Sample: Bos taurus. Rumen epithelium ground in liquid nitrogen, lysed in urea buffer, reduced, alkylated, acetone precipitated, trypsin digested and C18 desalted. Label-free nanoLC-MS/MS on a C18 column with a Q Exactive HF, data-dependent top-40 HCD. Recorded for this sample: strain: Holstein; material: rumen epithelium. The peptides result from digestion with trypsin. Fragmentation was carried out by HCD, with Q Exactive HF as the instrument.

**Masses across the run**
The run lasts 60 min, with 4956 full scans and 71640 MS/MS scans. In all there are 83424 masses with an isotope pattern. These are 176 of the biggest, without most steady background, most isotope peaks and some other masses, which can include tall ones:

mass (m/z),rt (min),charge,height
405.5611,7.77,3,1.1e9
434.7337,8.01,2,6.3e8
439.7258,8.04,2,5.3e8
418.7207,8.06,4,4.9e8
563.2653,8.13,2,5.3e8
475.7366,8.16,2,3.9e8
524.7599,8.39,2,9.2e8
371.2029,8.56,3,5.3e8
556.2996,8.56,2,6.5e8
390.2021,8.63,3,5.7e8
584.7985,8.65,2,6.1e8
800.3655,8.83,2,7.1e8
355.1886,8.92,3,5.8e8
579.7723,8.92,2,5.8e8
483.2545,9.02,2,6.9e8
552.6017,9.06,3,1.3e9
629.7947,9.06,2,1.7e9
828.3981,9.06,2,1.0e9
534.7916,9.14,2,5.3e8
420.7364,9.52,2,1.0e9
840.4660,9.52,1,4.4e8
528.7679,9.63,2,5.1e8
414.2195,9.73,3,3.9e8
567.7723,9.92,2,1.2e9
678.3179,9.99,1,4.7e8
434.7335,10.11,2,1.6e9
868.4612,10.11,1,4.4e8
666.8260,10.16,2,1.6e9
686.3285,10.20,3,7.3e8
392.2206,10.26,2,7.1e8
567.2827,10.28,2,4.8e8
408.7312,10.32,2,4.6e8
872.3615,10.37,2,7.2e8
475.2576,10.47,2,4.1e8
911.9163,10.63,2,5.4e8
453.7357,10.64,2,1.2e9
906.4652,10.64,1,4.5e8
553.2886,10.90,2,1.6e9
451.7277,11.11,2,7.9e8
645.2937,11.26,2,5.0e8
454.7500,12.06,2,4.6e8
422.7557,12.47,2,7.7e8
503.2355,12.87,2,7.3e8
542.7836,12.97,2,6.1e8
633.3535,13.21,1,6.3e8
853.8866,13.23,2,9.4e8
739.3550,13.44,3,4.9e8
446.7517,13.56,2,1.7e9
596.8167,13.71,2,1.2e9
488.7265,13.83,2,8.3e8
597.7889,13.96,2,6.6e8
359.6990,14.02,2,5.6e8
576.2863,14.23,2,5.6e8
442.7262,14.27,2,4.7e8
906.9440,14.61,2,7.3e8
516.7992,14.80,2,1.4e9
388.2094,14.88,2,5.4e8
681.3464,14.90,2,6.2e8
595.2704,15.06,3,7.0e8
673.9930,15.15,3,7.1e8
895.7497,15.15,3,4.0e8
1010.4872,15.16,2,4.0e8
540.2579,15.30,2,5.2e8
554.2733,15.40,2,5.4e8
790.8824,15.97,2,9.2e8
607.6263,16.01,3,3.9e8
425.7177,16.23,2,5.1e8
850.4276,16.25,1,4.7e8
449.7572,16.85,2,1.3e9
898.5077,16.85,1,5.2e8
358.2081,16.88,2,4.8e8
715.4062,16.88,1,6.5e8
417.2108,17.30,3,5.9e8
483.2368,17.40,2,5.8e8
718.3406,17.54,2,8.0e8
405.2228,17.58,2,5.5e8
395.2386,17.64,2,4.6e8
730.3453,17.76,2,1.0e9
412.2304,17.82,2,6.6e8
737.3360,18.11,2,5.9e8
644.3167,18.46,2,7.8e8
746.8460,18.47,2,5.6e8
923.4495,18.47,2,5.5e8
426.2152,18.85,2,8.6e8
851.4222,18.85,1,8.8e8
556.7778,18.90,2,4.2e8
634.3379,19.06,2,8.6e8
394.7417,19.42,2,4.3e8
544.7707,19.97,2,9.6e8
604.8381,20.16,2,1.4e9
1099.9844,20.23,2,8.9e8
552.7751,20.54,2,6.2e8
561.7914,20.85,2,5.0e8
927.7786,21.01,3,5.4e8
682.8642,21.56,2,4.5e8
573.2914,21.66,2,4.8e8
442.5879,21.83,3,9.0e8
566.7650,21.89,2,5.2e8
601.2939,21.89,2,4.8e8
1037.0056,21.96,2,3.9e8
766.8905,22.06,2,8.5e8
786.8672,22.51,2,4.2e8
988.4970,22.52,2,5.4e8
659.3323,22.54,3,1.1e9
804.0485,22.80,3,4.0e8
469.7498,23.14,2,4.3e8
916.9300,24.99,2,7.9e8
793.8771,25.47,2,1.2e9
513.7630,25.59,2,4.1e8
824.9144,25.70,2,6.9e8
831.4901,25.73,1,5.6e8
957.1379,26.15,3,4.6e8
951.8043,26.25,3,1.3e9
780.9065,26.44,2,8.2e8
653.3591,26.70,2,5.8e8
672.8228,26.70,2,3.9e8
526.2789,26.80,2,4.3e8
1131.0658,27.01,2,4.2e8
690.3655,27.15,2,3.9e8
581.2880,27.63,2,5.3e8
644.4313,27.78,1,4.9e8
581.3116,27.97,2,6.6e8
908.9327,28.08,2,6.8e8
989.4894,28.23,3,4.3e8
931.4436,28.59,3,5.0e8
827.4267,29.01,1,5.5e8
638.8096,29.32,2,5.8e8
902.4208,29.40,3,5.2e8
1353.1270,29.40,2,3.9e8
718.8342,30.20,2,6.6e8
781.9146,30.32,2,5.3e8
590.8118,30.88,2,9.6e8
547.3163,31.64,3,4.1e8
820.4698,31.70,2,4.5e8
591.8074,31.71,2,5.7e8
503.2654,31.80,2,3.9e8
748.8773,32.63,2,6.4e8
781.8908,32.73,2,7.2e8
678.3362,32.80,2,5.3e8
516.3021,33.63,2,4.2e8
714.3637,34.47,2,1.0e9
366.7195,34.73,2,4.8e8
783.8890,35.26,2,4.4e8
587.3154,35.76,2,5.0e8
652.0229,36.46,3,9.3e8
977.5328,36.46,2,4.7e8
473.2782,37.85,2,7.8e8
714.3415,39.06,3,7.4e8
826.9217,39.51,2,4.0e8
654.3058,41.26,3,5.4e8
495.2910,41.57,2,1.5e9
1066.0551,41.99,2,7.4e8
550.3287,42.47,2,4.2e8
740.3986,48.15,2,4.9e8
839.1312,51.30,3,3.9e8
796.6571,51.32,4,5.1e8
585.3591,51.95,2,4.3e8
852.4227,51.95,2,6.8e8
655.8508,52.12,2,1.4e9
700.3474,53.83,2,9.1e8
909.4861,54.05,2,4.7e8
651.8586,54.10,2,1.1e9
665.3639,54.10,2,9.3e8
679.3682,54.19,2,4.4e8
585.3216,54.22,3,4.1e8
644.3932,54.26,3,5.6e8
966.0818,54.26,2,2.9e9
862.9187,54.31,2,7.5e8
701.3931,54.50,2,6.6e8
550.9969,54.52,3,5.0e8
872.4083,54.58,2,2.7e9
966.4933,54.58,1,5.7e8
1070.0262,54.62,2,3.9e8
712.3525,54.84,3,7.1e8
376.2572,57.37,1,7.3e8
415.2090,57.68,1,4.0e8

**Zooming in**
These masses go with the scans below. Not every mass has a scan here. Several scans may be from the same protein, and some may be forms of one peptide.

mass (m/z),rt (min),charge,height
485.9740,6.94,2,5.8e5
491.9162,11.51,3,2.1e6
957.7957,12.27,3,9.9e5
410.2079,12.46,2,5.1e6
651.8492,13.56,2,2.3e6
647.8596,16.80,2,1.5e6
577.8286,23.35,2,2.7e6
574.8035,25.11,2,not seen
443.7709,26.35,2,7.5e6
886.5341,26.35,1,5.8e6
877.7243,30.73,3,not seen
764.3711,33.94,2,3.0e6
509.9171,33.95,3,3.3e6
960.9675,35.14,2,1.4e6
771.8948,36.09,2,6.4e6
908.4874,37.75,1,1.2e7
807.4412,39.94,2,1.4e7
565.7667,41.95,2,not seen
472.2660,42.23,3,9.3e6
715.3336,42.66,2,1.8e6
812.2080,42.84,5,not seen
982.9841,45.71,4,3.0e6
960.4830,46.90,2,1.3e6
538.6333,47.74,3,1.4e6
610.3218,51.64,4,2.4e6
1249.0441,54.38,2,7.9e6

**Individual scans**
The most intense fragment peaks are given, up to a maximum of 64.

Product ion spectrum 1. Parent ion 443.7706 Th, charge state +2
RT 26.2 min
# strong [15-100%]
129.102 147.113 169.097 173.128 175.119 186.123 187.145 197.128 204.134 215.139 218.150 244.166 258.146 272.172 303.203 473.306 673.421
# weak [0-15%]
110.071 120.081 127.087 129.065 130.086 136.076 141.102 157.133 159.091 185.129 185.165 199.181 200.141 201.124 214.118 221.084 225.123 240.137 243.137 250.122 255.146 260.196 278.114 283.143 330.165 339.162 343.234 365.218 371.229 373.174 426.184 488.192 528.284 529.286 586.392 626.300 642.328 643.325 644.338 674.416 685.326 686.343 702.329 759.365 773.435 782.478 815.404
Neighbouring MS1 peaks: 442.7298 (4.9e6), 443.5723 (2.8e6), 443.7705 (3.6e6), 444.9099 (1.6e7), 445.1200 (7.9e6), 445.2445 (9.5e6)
Rank 1: NVSIGIVGK
Chance of being right: 99%
From: Proteasome subunit alpha type-1 (PSMA1, Q3T0X5)
Marked peaks:
186.123	a2+
673.421	y7+
303.203	y3+
204.134	y2+
147.113	y1+
473.306	y5+
129.102	y1-H2O+
258.146	SIG internal
214.118	b2+
371.229	SIGI internal
130.086	y1-NH3+
586.392	y6+
283.143	b3-H2O+

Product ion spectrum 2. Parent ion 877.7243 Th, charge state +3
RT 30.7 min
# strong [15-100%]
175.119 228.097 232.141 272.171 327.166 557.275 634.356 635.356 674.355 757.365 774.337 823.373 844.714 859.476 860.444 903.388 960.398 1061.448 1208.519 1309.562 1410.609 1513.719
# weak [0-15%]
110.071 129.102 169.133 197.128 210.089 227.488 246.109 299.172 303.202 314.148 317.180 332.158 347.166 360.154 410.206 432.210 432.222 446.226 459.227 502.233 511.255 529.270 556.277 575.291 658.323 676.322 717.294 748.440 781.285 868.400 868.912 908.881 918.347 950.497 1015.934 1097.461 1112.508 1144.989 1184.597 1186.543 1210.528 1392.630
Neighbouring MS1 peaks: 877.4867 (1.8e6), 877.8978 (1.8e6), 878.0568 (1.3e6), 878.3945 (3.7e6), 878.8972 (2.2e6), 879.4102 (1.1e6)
Rank 1: VPFDAATLHTSTAMAAQHGM[Oxidation]DDDGR
Chance of being right: 90%
From: Gelsolin (GSN, Q3SX14)
Marked peaks:
232.141	y2+
175.119	y1+
197.128	b2+
781.285	y7+
110.071	imm. H
169.133	a2+
908.881	y17++
347.166	y3+
459.227	b4+
1015.934	y19++
918.347	y8+
Probably co-isolated: ASSVTTFTGEPNMC[Carbamidomethyl]PR/2 at m/z 877.90, with b3+ 246.109, y2+ 272.171, b5+ 446.226, y6+ 774.337, y7+ 903.388, y8+ 960.398, y9+ 1061.448, y10+ 1208.519, y11+ 1309.562, y12+ 1410.609

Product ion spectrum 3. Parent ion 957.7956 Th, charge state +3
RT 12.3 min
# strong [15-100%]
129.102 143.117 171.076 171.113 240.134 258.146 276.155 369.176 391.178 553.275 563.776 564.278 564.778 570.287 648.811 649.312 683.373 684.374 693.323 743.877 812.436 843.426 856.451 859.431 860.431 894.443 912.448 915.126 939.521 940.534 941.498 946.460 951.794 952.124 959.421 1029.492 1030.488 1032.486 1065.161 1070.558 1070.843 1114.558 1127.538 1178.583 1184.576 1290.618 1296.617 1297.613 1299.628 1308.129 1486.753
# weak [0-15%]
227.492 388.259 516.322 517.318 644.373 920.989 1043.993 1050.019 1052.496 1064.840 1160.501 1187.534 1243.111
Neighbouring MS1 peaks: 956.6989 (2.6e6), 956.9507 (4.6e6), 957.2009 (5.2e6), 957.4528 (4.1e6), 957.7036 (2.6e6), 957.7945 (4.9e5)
Rank 1: EKEEEEEEKPKPGSIEENQLKDEK
Chance of being right: 90%
From: L-caldesmon (Q8HYY3)
Marked peaks:
952.124	prec-NH3+++
240.134	b2-H2O+
951.794	prec-H2O+++
129.102	y1-H2O+
258.146	b2+
743.877	y13++
1486.753	y13+
276.155	y2+
693.323	b11++
1114.558	y9-H2O+
856.451	y15++
391.178	y3+
1178.583	y20++
369.176	b3-H2O+
1243.111	y21++
1160.501	b9+

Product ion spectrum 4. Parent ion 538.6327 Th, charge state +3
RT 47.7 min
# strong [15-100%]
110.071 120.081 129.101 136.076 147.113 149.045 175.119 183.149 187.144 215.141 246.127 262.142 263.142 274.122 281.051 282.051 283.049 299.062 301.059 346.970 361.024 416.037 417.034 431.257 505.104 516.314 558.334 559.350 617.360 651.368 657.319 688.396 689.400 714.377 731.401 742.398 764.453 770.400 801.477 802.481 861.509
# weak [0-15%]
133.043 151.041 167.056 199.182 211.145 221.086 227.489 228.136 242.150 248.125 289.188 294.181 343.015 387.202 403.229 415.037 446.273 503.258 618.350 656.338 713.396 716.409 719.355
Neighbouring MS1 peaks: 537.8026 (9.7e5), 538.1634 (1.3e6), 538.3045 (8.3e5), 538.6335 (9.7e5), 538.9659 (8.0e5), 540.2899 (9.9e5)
Rank 1: KN[Deamidated]NLGELINTLNAAK
Chance of being right: 50%
Next best: KNN[Deamidated]LGELINTLNAAK (prob. 40%)
The site of the modification is ambiguous.
From: Triosephosphate isomerase (TPI1, Q5E956)
Marked peaks (top candidate):
770.400	b7+
657.319	b6+
731.401	y7+
147.113	y1+
714.377	y7-NH3+
516.314	y5+
129.101	y1-H2O+
617.360	y6+
403.229	y4+
289.188	y3+
713.396	y7-H2O+

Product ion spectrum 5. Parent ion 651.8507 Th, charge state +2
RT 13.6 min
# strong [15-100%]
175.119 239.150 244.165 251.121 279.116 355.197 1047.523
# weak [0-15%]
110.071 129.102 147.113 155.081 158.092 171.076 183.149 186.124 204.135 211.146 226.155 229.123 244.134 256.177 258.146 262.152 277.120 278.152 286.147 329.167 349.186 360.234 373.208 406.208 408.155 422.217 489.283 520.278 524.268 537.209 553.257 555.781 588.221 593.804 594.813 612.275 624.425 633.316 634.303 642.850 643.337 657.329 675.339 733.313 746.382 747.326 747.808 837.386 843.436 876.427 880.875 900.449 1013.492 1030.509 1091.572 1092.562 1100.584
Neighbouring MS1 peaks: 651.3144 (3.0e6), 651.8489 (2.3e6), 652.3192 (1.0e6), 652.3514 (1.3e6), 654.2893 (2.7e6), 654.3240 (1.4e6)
Rank 1: VRPISVASSC[Carbamidomethyl]AR
Chance of being right: 90%
From: tissue kallikrein (KLK14, A0AAA9SDM5)
Marked peaks:
1047.523	y10+
239.150	b2-NH3+
175.119	y1+
256.177	b2+
837.386	y8+
524.268	y10++
642.850	prec-H2O++
158.092	y1-NH3+
643.337	prec-NH3++
593.804	y11-NH3++
258.146	SVA internal

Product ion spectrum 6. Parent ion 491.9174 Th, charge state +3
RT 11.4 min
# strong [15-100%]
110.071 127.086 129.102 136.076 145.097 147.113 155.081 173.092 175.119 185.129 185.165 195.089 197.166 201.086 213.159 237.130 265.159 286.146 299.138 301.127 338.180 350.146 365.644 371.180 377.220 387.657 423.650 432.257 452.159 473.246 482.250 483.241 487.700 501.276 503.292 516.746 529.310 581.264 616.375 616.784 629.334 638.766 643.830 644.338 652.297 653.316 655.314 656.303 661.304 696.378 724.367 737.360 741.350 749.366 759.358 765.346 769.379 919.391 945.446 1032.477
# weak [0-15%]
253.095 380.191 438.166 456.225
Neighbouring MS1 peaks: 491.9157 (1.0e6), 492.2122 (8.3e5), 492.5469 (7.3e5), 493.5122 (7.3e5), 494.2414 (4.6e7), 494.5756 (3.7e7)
Rank 1: KIAELC[Carbamidomethyl]DDPKER
Chance of being right: 99%
From: Vinculin (VCL, A0ABI0NNT6)
Marked peaks:
265.159	y4++
175.119	y1+
529.310	y4+
371.180	y6-H2O++
581.264	y9++
741.350	y6-H2O+
919.391	y7+
644.338	y5+
432.257	y3+
759.358	y6+
616.784	y10++
516.746	y8++
945.446	b8+
1032.477	y8+

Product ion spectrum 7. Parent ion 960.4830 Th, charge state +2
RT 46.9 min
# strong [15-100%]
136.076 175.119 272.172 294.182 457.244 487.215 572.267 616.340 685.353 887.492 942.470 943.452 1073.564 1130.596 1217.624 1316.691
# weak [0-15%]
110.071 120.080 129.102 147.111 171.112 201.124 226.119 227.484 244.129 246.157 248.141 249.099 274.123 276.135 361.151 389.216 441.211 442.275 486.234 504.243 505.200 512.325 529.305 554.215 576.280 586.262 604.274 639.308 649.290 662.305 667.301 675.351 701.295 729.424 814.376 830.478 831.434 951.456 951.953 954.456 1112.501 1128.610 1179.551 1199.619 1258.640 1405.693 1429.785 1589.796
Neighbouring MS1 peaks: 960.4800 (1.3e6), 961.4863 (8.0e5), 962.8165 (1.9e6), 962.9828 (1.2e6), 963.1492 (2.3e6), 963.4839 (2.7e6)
Rank 1: VGSSC[Carbamidomethyl]LVSGWGTISSPVAR
Chance of being right: 99%
From: tissue kallikrein (KLK14, A0AAA9SDM5)
Marked peaks:
1217.624	y12+
1316.691	y13+
1130.596	y11+
887.492	y9+
175.119	y1+
1073.564	y10+
616.340	y6+
1429.785	y14+
604.274	b6+
442.275	y4+
586.262	b6-H2O+
576.280	a6+
729.424	y7+
246.157	y2+
361.151	SC[Carbamidomethyl]L internal
226.119	b3-H2O+
129.102	a2+
830.478	y8+
529.305	y5+
201.124	IS internal
1199.619	y12-H2O+
274.123	C[Carbamidomethyl]L internal
1589.796	y15+
244.129	b3+
171.112	VA internal

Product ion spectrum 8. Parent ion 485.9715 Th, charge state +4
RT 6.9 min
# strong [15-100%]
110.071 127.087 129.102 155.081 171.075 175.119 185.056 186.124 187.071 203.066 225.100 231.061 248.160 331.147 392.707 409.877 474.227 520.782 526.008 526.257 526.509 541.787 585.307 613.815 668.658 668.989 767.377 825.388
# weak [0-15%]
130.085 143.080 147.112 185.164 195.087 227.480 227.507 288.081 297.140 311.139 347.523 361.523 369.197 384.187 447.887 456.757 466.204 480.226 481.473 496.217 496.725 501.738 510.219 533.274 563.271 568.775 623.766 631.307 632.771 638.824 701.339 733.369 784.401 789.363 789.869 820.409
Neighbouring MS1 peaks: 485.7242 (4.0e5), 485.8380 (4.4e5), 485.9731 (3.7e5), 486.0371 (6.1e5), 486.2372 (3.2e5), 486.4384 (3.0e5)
Rank 1: HSTASHSSSHTSGIEADTK as its M+1 isotope
Chance of being right: 99%
From: FERM domain-containing protein 6 (FRMD6, A6QLS6)
Marked peaks:
110.071	imm. H
248.160	y2+
129.102	y1-H2O+
225.100	b2+
130.085	y1-NH3+
563.271	y5+
789.869	b16++ isotope
820.409	y8+
147.112	y1+
510.219	b10++
789.363	b16++
733.369	y7+
466.204	b5-H2O+
311.139	b6++
623.766	b13-H2O++
632.771	b13++
481.473	prec-NH3++++

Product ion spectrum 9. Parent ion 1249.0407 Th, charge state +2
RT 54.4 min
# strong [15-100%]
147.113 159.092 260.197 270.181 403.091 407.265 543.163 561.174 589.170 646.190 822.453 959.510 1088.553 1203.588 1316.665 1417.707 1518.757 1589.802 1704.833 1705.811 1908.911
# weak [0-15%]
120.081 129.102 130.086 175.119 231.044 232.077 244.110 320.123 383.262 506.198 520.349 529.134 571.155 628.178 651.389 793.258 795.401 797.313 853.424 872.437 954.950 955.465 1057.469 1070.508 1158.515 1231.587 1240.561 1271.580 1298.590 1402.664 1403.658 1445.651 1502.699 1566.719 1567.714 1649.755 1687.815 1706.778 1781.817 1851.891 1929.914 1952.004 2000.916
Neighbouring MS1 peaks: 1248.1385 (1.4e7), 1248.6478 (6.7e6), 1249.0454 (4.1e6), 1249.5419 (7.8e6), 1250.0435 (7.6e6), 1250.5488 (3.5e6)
Rank 1: C[Pyro-carbamidomethyl]SDGWGFDATTLDEHGNMLFLK
Chance of being right: 75%
From: Hemopexin (HPX, Q3SZV7), if the peptide is right
Marked peaks:
159.092	imm. W
646.190	b6+
589.170	b5+
561.174	a5+
1203.588	y10+
1417.707	y12+
403.091	b4+
1518.757	y13+
822.453	y7+
959.510	y8+
260.197	y2+
147.113	y1+
407.265	y3+
1704.833	y15+
1316.665	y11+
1088.553	y9+
1589.802	y14+
1908.911	y17+
129.102	y1-H2O+
520.349	y4+
954.950	y17++
130.086	y1-NH3+
793.258	b7+
120.081	imm. F
795.401	y14++
628.178	b6-H2O+
571.155	b5-H2O+
1851.891	y16+
320.123	GFD internal
244.110	GW internal
231.044	b2+
651.389	y5+
1687.815	y15-NH3+

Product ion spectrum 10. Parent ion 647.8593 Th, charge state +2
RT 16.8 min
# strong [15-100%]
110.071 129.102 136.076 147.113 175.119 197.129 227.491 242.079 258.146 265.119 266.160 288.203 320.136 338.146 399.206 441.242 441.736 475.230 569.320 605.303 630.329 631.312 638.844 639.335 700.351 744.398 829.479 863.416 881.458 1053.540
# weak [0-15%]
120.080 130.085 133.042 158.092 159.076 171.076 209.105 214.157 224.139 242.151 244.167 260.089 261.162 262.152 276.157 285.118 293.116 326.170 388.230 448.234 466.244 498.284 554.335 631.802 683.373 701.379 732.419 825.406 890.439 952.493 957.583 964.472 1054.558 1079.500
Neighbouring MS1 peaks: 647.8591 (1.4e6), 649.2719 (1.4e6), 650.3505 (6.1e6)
Rank 1: EAHKPPVFLEK
Chance of being right: 99%
From: Palladin, cytoskeletal associated protein (PALLD, A0A3Q1MYK9)
Marked peaks:
829.479	y7+
110.071	imm. H
338.146	b3+
129.102	y1-H2O+
147.113	y1+
320.136	b3-H2O+
258.146	y2-H2O+
466.244	b4+
957.583	y8+
448.234	b4-H2O+
130.085	y1-NH3+
732.419	y6+
554.335	PPVFL internal
276.157	y2+
120.080	imm. F

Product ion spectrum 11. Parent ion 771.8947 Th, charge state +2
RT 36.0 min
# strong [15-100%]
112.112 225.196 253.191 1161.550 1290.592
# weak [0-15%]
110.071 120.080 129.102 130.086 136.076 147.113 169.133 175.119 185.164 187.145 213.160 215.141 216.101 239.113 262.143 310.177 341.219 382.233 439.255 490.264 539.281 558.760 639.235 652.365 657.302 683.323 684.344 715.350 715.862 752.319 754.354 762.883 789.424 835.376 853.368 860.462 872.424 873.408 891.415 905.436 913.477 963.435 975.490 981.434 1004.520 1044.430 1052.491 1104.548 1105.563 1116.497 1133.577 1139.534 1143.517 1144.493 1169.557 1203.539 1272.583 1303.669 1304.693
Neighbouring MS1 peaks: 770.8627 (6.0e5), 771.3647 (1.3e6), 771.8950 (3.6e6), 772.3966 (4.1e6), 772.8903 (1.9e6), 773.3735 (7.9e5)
Rank 1: unidentified

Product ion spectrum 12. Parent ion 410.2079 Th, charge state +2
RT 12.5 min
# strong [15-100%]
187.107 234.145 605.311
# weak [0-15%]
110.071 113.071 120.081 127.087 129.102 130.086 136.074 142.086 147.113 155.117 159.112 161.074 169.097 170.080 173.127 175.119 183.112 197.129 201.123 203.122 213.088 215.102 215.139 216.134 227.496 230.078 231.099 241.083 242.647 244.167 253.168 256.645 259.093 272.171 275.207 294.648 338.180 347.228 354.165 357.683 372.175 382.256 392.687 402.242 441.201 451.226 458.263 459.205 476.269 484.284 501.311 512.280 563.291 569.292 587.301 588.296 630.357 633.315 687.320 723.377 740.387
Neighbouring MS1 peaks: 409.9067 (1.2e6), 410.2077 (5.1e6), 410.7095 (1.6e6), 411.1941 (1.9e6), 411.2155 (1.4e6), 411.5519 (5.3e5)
Rank 1: DVEELSK
Chance of being right: 99%
From: Hemopexin (HPX, Q3SZV7)
Marked peaks:
187.107	a2+
605.311	y5+
234.145	y2+
587.301	y5-H2O+
259.093	EE internal
129.102	y1-H2O+
347.228	y3+
147.113	y1+
215.102	b2+
476.269	y4+
216.134	y2-H2O+
458.263	y4-H2O+
294.648	y5-NH3++
130.086	y1-NH3+
201.123	LS internal
231.099	EE-CO internal
354.165	EEL-H2O internal
372.175	EEL internal
241.083	EE-H2O internal
173.127	LS-CO internal
183.112	LS-H2O internal
459.205	EELS internal

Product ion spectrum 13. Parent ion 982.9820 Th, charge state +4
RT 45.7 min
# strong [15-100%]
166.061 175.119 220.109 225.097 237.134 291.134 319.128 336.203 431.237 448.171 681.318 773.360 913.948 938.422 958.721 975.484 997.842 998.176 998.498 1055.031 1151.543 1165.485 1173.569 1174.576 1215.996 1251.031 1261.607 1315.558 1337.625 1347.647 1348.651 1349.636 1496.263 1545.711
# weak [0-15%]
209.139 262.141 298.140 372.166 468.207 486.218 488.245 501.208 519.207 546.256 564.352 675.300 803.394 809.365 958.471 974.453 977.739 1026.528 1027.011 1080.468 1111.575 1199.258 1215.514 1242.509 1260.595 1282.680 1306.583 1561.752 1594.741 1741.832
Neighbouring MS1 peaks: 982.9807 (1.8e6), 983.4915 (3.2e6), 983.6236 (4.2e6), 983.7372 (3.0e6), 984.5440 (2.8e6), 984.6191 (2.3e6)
Rank 1: VHVSEEGAEPEAMLEVLGPKPALPAGTEDTAKEDAANR
Chance of being right: 90%
From: Gelsolin (GSN, Q3SX14)
Marked peaks:
237.134	b2+
336.203	b3+
1496.263	y29++
998.176	y29+++ isotope
938.422	b9+
773.360	y15++
1055.031	y21++
175.119	y1+
1545.711	y15+
913.948	y18++
975.484	y9+
431.237	y4+
997.842	y29+++
681.318	b6+
675.300	y6+
803.394	y7+
209.139	a2+
1111.575	y22++
298.140	AEP internal
1026.528	y20++
546.256	y5+
488.245	y9++
Probably co-isolated: SHFEQWGTLTDC[Carbamidomethyl]VVMR/2 at m/z 983.45, with b2+ 225.097, b3+ 372.166, b4+ 501.208, y11+ 1337.625, y13+ 1594.741

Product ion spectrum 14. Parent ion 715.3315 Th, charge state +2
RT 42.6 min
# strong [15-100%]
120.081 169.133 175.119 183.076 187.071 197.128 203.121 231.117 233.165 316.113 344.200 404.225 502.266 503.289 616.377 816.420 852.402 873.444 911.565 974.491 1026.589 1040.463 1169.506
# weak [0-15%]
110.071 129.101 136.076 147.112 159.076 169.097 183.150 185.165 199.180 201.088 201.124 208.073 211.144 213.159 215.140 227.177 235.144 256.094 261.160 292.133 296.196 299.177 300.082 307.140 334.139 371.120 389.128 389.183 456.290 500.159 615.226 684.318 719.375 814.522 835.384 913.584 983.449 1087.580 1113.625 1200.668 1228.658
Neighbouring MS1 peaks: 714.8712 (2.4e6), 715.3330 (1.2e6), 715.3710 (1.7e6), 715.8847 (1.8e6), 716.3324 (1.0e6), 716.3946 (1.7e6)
Rank 1: IFEGMPATFTC[Carbamidomethyl]R
Chance of being right: 99%
From: Palladin, cytoskeletal associated protein (PALLD, A0A3Q1MYK9)
Marked peaks:
852.402	y7+
233.165	a2+
1040.463	y9+
1169.506	y10+
175.119	y1+
120.081	imm. F
334.139	FEG internal
261.160	b2+
983.449	y8+
684.318	y5+
Probably co-isolated: MVIITGPPEAQFK/2 at m/z 715.89, with y1+ 147.112, b2+ 231.117, b3+ 344.200, y6+ 719.375, y7+ 816.420, y8+ 873.444, y9+ 974.491, y10+ 1087.580, y11+ 1200.668

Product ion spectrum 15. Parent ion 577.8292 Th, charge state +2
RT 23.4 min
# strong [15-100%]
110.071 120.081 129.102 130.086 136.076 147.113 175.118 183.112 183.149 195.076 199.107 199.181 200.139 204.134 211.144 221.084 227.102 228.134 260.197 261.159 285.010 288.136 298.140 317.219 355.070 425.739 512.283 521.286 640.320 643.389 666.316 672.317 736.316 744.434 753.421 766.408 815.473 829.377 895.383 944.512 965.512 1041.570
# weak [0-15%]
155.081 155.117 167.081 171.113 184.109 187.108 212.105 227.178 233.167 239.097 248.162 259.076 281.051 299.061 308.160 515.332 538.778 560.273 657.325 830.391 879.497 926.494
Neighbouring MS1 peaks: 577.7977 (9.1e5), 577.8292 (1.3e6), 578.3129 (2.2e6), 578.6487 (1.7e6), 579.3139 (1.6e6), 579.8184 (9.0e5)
Rank 1: IPEATQQVLR
Chance of being right: 99%
From: tissue kallikrein (KLK14, A0AAA9SDM5)
Marked peaks:
521.286	y9++
815.473	y7+
944.512	y8+
175.118	y1+
744.434	y6+
1041.570	y9+
183.149	a2+
512.283	y9-H2O++
298.140	PEA internal
643.389	y5+
640.320	b6+
211.144	b2+
926.494	y8-H2O+
515.332	y4+

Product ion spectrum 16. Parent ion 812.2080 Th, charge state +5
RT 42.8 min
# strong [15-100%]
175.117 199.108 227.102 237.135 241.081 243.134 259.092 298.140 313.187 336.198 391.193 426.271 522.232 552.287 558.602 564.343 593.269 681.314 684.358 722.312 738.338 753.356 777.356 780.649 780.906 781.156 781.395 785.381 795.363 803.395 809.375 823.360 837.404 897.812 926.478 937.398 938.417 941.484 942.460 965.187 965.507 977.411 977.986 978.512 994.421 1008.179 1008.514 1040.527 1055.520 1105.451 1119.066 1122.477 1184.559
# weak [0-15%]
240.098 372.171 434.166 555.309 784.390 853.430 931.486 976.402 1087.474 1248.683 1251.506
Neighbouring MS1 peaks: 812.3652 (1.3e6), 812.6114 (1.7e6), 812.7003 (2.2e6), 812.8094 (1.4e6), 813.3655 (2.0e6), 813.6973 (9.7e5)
Against scan 13, the neutral mass is about 128.10 Da heavier. Recurring here: that scan's b2+, b3+, b6+ and b9+. Moved by the same mass, divided by the ion's charge: that scan's y6+ to 803.395 (y7+ here), y7+ to 931.486 (y8+ here), y9++ to 552.287 (y10++ here), y15++ to 837.404 (y16++ here), y18++ to 977.986 (y19++ here).
Rank 1: VHVSEEGAEPEAMLEVLGPKPALPAGTEDTAKEDAANRK
Chance of being right: 90%
From: Gelsolin (GSN, Q3SX14)
Marked peaks:
938.417	b9+
809.375	b8+
1040.527	y30+++
837.404	y16++
738.338	b7+
1008.514	y29+++ isotope
803.395	y7+
965.187	y28+++
785.381	y7-H2O+
941.484	y27+++
897.812	y26+++
237.135	b2+
977.986	y19++
558.602	y16+++
552.287	y10++
753.356	y14++
1119.066	y22++
681.314	b6+
336.198	b3+
1008.179	y29+++
931.486	y8+
Probably co-isolated: IAQLEEELEEEQGNTEAMSER/3 at m/z 812.37, with y1+ 175.117, b3+ 313.187, y4+ 522.232, b5+ 555.309, y5+ 593.269, y6+ 722.312, b8+ 926.478, y8+ 937.398, y9+ 994.421, b9+ 1055.520, y10+ 1122.477, b10+ 1184.559

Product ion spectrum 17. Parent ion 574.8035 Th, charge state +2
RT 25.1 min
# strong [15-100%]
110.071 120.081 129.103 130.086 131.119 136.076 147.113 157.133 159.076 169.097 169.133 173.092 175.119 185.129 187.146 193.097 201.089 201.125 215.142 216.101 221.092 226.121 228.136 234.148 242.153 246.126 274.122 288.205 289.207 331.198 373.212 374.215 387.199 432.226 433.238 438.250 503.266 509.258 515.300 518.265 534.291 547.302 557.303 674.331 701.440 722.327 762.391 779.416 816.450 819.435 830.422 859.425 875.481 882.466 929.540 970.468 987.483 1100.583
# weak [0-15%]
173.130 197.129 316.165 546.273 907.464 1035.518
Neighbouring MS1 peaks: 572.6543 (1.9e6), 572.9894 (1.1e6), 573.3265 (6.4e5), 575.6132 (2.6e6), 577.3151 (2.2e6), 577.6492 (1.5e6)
Rank 1: LC[Carbamidomethyl]IEVTAQSK
Chance of being right: 99%
From: ATP-binding cassette sub-family E member 1 (ABCE1, A4IFE6)
Marked peaks:
875.481	y8+
274.122	b2+
129.103	y1-H2O+
147.113	y1+
762.391	y7+
246.126	a2+
387.199	b3+
438.250	y8++
433.238	y4+
130.086	y1-NH3+
534.291	y5+
234.148	y2+
509.258	y9-H2O++
518.265	y9++
1035.518	y9+

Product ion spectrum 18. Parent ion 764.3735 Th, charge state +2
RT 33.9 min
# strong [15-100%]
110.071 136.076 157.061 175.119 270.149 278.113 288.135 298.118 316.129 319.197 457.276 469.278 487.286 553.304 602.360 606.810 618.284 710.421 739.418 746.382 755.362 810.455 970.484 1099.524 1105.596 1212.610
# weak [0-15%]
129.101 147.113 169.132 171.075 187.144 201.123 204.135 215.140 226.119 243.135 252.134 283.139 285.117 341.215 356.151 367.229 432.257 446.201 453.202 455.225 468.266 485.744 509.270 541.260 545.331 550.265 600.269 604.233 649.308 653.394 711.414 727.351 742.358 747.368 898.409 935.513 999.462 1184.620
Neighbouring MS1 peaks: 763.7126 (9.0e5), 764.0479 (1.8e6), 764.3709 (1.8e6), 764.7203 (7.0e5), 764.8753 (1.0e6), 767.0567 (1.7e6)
Rank 1: EWIEC[Carbamidomethyl]AHGIGSIR
Chance of being right: 99%
From: NADH dehydrogenase [ubiquinone] iron-sulfur protein 5 (NDUFS5, Q02379)
Marked peaks:
1099.524	y10+
602.360	y6+
739.418	y7+
970.484	y9+
1212.610	y11+
316.129	b2+
175.119	y1+
755.362	prec-H2O++
810.455	y8+
288.135	a2+
298.118	b2-H2O+
110.071	imm. H
606.810	y11++
432.257	y4+
550.265	y10++
541.260	y10-H2O++
485.744	y9++
545.331	y5+

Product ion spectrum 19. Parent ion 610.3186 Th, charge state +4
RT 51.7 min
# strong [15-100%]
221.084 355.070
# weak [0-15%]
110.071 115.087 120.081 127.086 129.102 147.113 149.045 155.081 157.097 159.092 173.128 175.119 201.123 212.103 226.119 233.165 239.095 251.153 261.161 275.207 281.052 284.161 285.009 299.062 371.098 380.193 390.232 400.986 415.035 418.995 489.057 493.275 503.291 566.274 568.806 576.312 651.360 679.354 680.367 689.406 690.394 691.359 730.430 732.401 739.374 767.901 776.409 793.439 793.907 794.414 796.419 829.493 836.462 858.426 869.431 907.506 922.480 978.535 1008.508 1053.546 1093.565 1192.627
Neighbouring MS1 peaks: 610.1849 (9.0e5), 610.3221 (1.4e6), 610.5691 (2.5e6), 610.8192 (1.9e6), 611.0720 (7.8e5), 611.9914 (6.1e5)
Rank 1: IEHLWPQGPSTVDAAFLWDKK
Chance of being right: 99%
From: Hemopexin (HPX, Q3SZV7)
Marked peaks:
679.354	b5+
380.193	b3+
493.275	b4+
120.081	imm. F
1093.565	y9+
576.312	y4+
159.092	imm. W
275.207	y2+
836.462	y6+
110.071	imm. H
689.406	y5+
129.102	y1-H2O+
147.113	y1+
907.506	y7+
978.535	y8+
739.374	y13++
767.901	y14++
1192.627	y10+
651.360	a5+
776.409	b6+
566.274	EHLW internal
390.232	y3+

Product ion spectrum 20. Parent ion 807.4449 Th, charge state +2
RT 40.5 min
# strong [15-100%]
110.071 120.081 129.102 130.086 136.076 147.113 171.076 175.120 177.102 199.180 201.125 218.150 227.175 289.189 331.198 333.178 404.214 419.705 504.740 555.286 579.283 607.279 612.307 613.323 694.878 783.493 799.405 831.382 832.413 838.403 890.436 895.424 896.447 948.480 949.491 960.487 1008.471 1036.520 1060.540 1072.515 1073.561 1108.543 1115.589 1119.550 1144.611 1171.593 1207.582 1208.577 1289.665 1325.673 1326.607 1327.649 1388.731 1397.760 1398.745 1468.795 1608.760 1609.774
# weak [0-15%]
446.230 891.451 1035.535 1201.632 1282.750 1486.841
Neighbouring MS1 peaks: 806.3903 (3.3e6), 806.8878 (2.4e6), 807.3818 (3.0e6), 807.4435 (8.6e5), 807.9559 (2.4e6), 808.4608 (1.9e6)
Rank 1: KNNLGELINTLN[Deamidated]AAK
Chance of being right: 65%
Next best: LLDAQLSTGGIVDPSK (prob. 5%); KNNLGELIN[Deamidated]TLNAAK (prob. 5%)
From: Triosephosphate isomerase (TPI1, Q5E956), if the peptide is right
Marked peaks (top candidate):
218.150	y2+
147.113	y1+
129.102	y1-H2O+
404.214	y4+
1144.611	y11+
130.086	y1-NH3+
201.125	y2-NH3+
289.189	y3+

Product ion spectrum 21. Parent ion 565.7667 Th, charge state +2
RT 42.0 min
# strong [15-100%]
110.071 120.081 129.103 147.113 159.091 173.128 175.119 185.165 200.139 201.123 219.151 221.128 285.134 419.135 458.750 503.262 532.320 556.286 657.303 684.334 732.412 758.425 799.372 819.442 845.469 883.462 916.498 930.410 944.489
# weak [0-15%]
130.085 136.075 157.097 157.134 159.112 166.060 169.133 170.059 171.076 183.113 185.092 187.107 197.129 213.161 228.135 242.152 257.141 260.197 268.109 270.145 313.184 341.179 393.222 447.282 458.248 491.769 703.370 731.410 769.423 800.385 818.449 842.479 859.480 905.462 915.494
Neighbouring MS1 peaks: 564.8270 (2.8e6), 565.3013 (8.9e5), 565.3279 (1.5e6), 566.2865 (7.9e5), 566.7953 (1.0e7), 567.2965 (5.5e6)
Rank 1: SLMDQYFAR
Chance of being right: 99%
From: Eukaryotic translation initiation factor 4 gamma 2 (EIF4G2, Q95L46)
Marked peaks:
173.128	a2+
930.410	y7+
120.081	imm. F
799.372	y6+
201.123	b2+
175.119	y1+
556.286	y4+
136.075	imm. Y
183.113	b2-H2O+
393.222	y3+

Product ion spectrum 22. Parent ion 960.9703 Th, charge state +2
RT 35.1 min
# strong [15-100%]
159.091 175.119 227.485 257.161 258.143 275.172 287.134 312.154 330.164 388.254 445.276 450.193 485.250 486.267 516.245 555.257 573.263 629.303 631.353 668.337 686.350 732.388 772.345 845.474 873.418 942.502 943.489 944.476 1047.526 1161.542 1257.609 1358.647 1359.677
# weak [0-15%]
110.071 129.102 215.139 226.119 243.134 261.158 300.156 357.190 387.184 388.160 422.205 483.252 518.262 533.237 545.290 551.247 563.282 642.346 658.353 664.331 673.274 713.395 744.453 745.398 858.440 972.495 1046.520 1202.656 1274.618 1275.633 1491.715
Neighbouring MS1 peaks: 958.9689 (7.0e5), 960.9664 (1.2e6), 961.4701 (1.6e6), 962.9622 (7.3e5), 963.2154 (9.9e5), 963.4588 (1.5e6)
Rank 1: AYSGAITPGMVC[Carbamidomethyl]AGVPQGGK
Chance of being right: 90%
From: tissue kallikrein (KLK14, A0AAA9SDM5)
Marked peaks:
486.267	y5+
1257.609	y13+
1358.647	y14+
450.193	b5+
873.418	y9+
629.303	y13++
422.205	a5+
972.495	y10+
642.346	y7+
664.331	b7+
261.158	y3+
129.102	y1-H2O+
563.282	b6+
713.395	y8+

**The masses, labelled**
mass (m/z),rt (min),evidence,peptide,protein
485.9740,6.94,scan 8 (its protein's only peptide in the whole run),HSTASHSSSHTSGIEADTK as its M+1 isotope,FRMD6 (rests on one peptide)
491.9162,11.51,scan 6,KIAELC[Carbamidomethyl]DDPKER,VCL
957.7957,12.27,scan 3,EKEEEEEEKPKPGSIEENQLKDEK,L-caldesmon (Q8HYY3)
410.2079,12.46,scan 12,DVEELSK,HPX
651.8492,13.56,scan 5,VRPISVASSC[Carbamidomethyl]AR,KLK14
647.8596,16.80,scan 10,EAHKPPVFLEK,PALLD
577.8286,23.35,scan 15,IPEATQQVLR,KLK14
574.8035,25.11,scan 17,LC[Carbamidomethyl]IEVTAQSK,ABCE1
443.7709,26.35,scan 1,NVSIGIVGK,PSMA1
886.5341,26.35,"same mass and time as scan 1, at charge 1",NVSIGIVGK,PSMA1
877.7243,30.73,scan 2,VPFDAATLHTSTAMAAQHGM[Oxidation]DDDGR,GSN
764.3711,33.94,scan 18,EWIEC[Carbamidomethyl]AHGIGSIR,NDUFS5
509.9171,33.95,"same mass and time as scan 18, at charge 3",EWIEC[Carbamidomethyl]AHGIGSIR,NDUFS5
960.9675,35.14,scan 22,AYSGAITPGMVC[Carbamidomethyl]AGVPQGGK,KLK14
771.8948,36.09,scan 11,no label,-
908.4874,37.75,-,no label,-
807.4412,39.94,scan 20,KNNLGELINTLN[Deamidated]AAK (uncertain),"TPI1, if the peptide is right"
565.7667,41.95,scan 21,SLMDQYFAR,EIF4G2
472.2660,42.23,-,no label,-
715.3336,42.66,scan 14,IFEGMPATFTC[Carbamidomethyl]R,PALLD
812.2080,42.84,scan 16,VHVSEEGAEPEAMLEVLGPKPALPAGTEDTAKEDAANRK,GSN
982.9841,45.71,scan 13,VHVSEEGAEPEAMLEVLGPKPALPAGTEDTAKEDAANR,GSN
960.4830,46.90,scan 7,VGSSC[Carbamidomethyl]LVSGWGTISSPVAR,KLK14
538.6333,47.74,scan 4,KN[Deamidated]NLGELINTLNAAK (site uncertain),TPI1
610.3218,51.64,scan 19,IEHLWPQGPSTVDAAFLWDKK,HPX
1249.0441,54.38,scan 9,C[Pyro-carbamidomethyl]SDGWGFDATTLDEHGNMLFLK (uncertain),"HPX, if the peptide is right"

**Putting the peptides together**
- Scans 2, 13 and 16: 3 peptides of Gelsolin (GSN, Q3SX14). These scans cover residues 207-245 and 369-393 of its 731 residues.
- Scans 5, 7, 15 and 22: 4 peptides of tissue kallikrein (KLK14, A0AAA9SDM5). These scans cover residues 90-99, 133-163 and 184-203 of its 258 residues.
- Scans 10 and 14: 2 peptides of Palladin, cytoskeletal associated protein (PALLD, A0A3Q1MYK9). These scans cover residues 984-995 and 1201-1211 of its 1302 residues.
- Scans 12 and 19: 2 peptides of Hemopexin (HPX, Q3SZV7). These scans cover residues 290-310 and 431-437 of its 459 residues. Scan 9 may belong here too.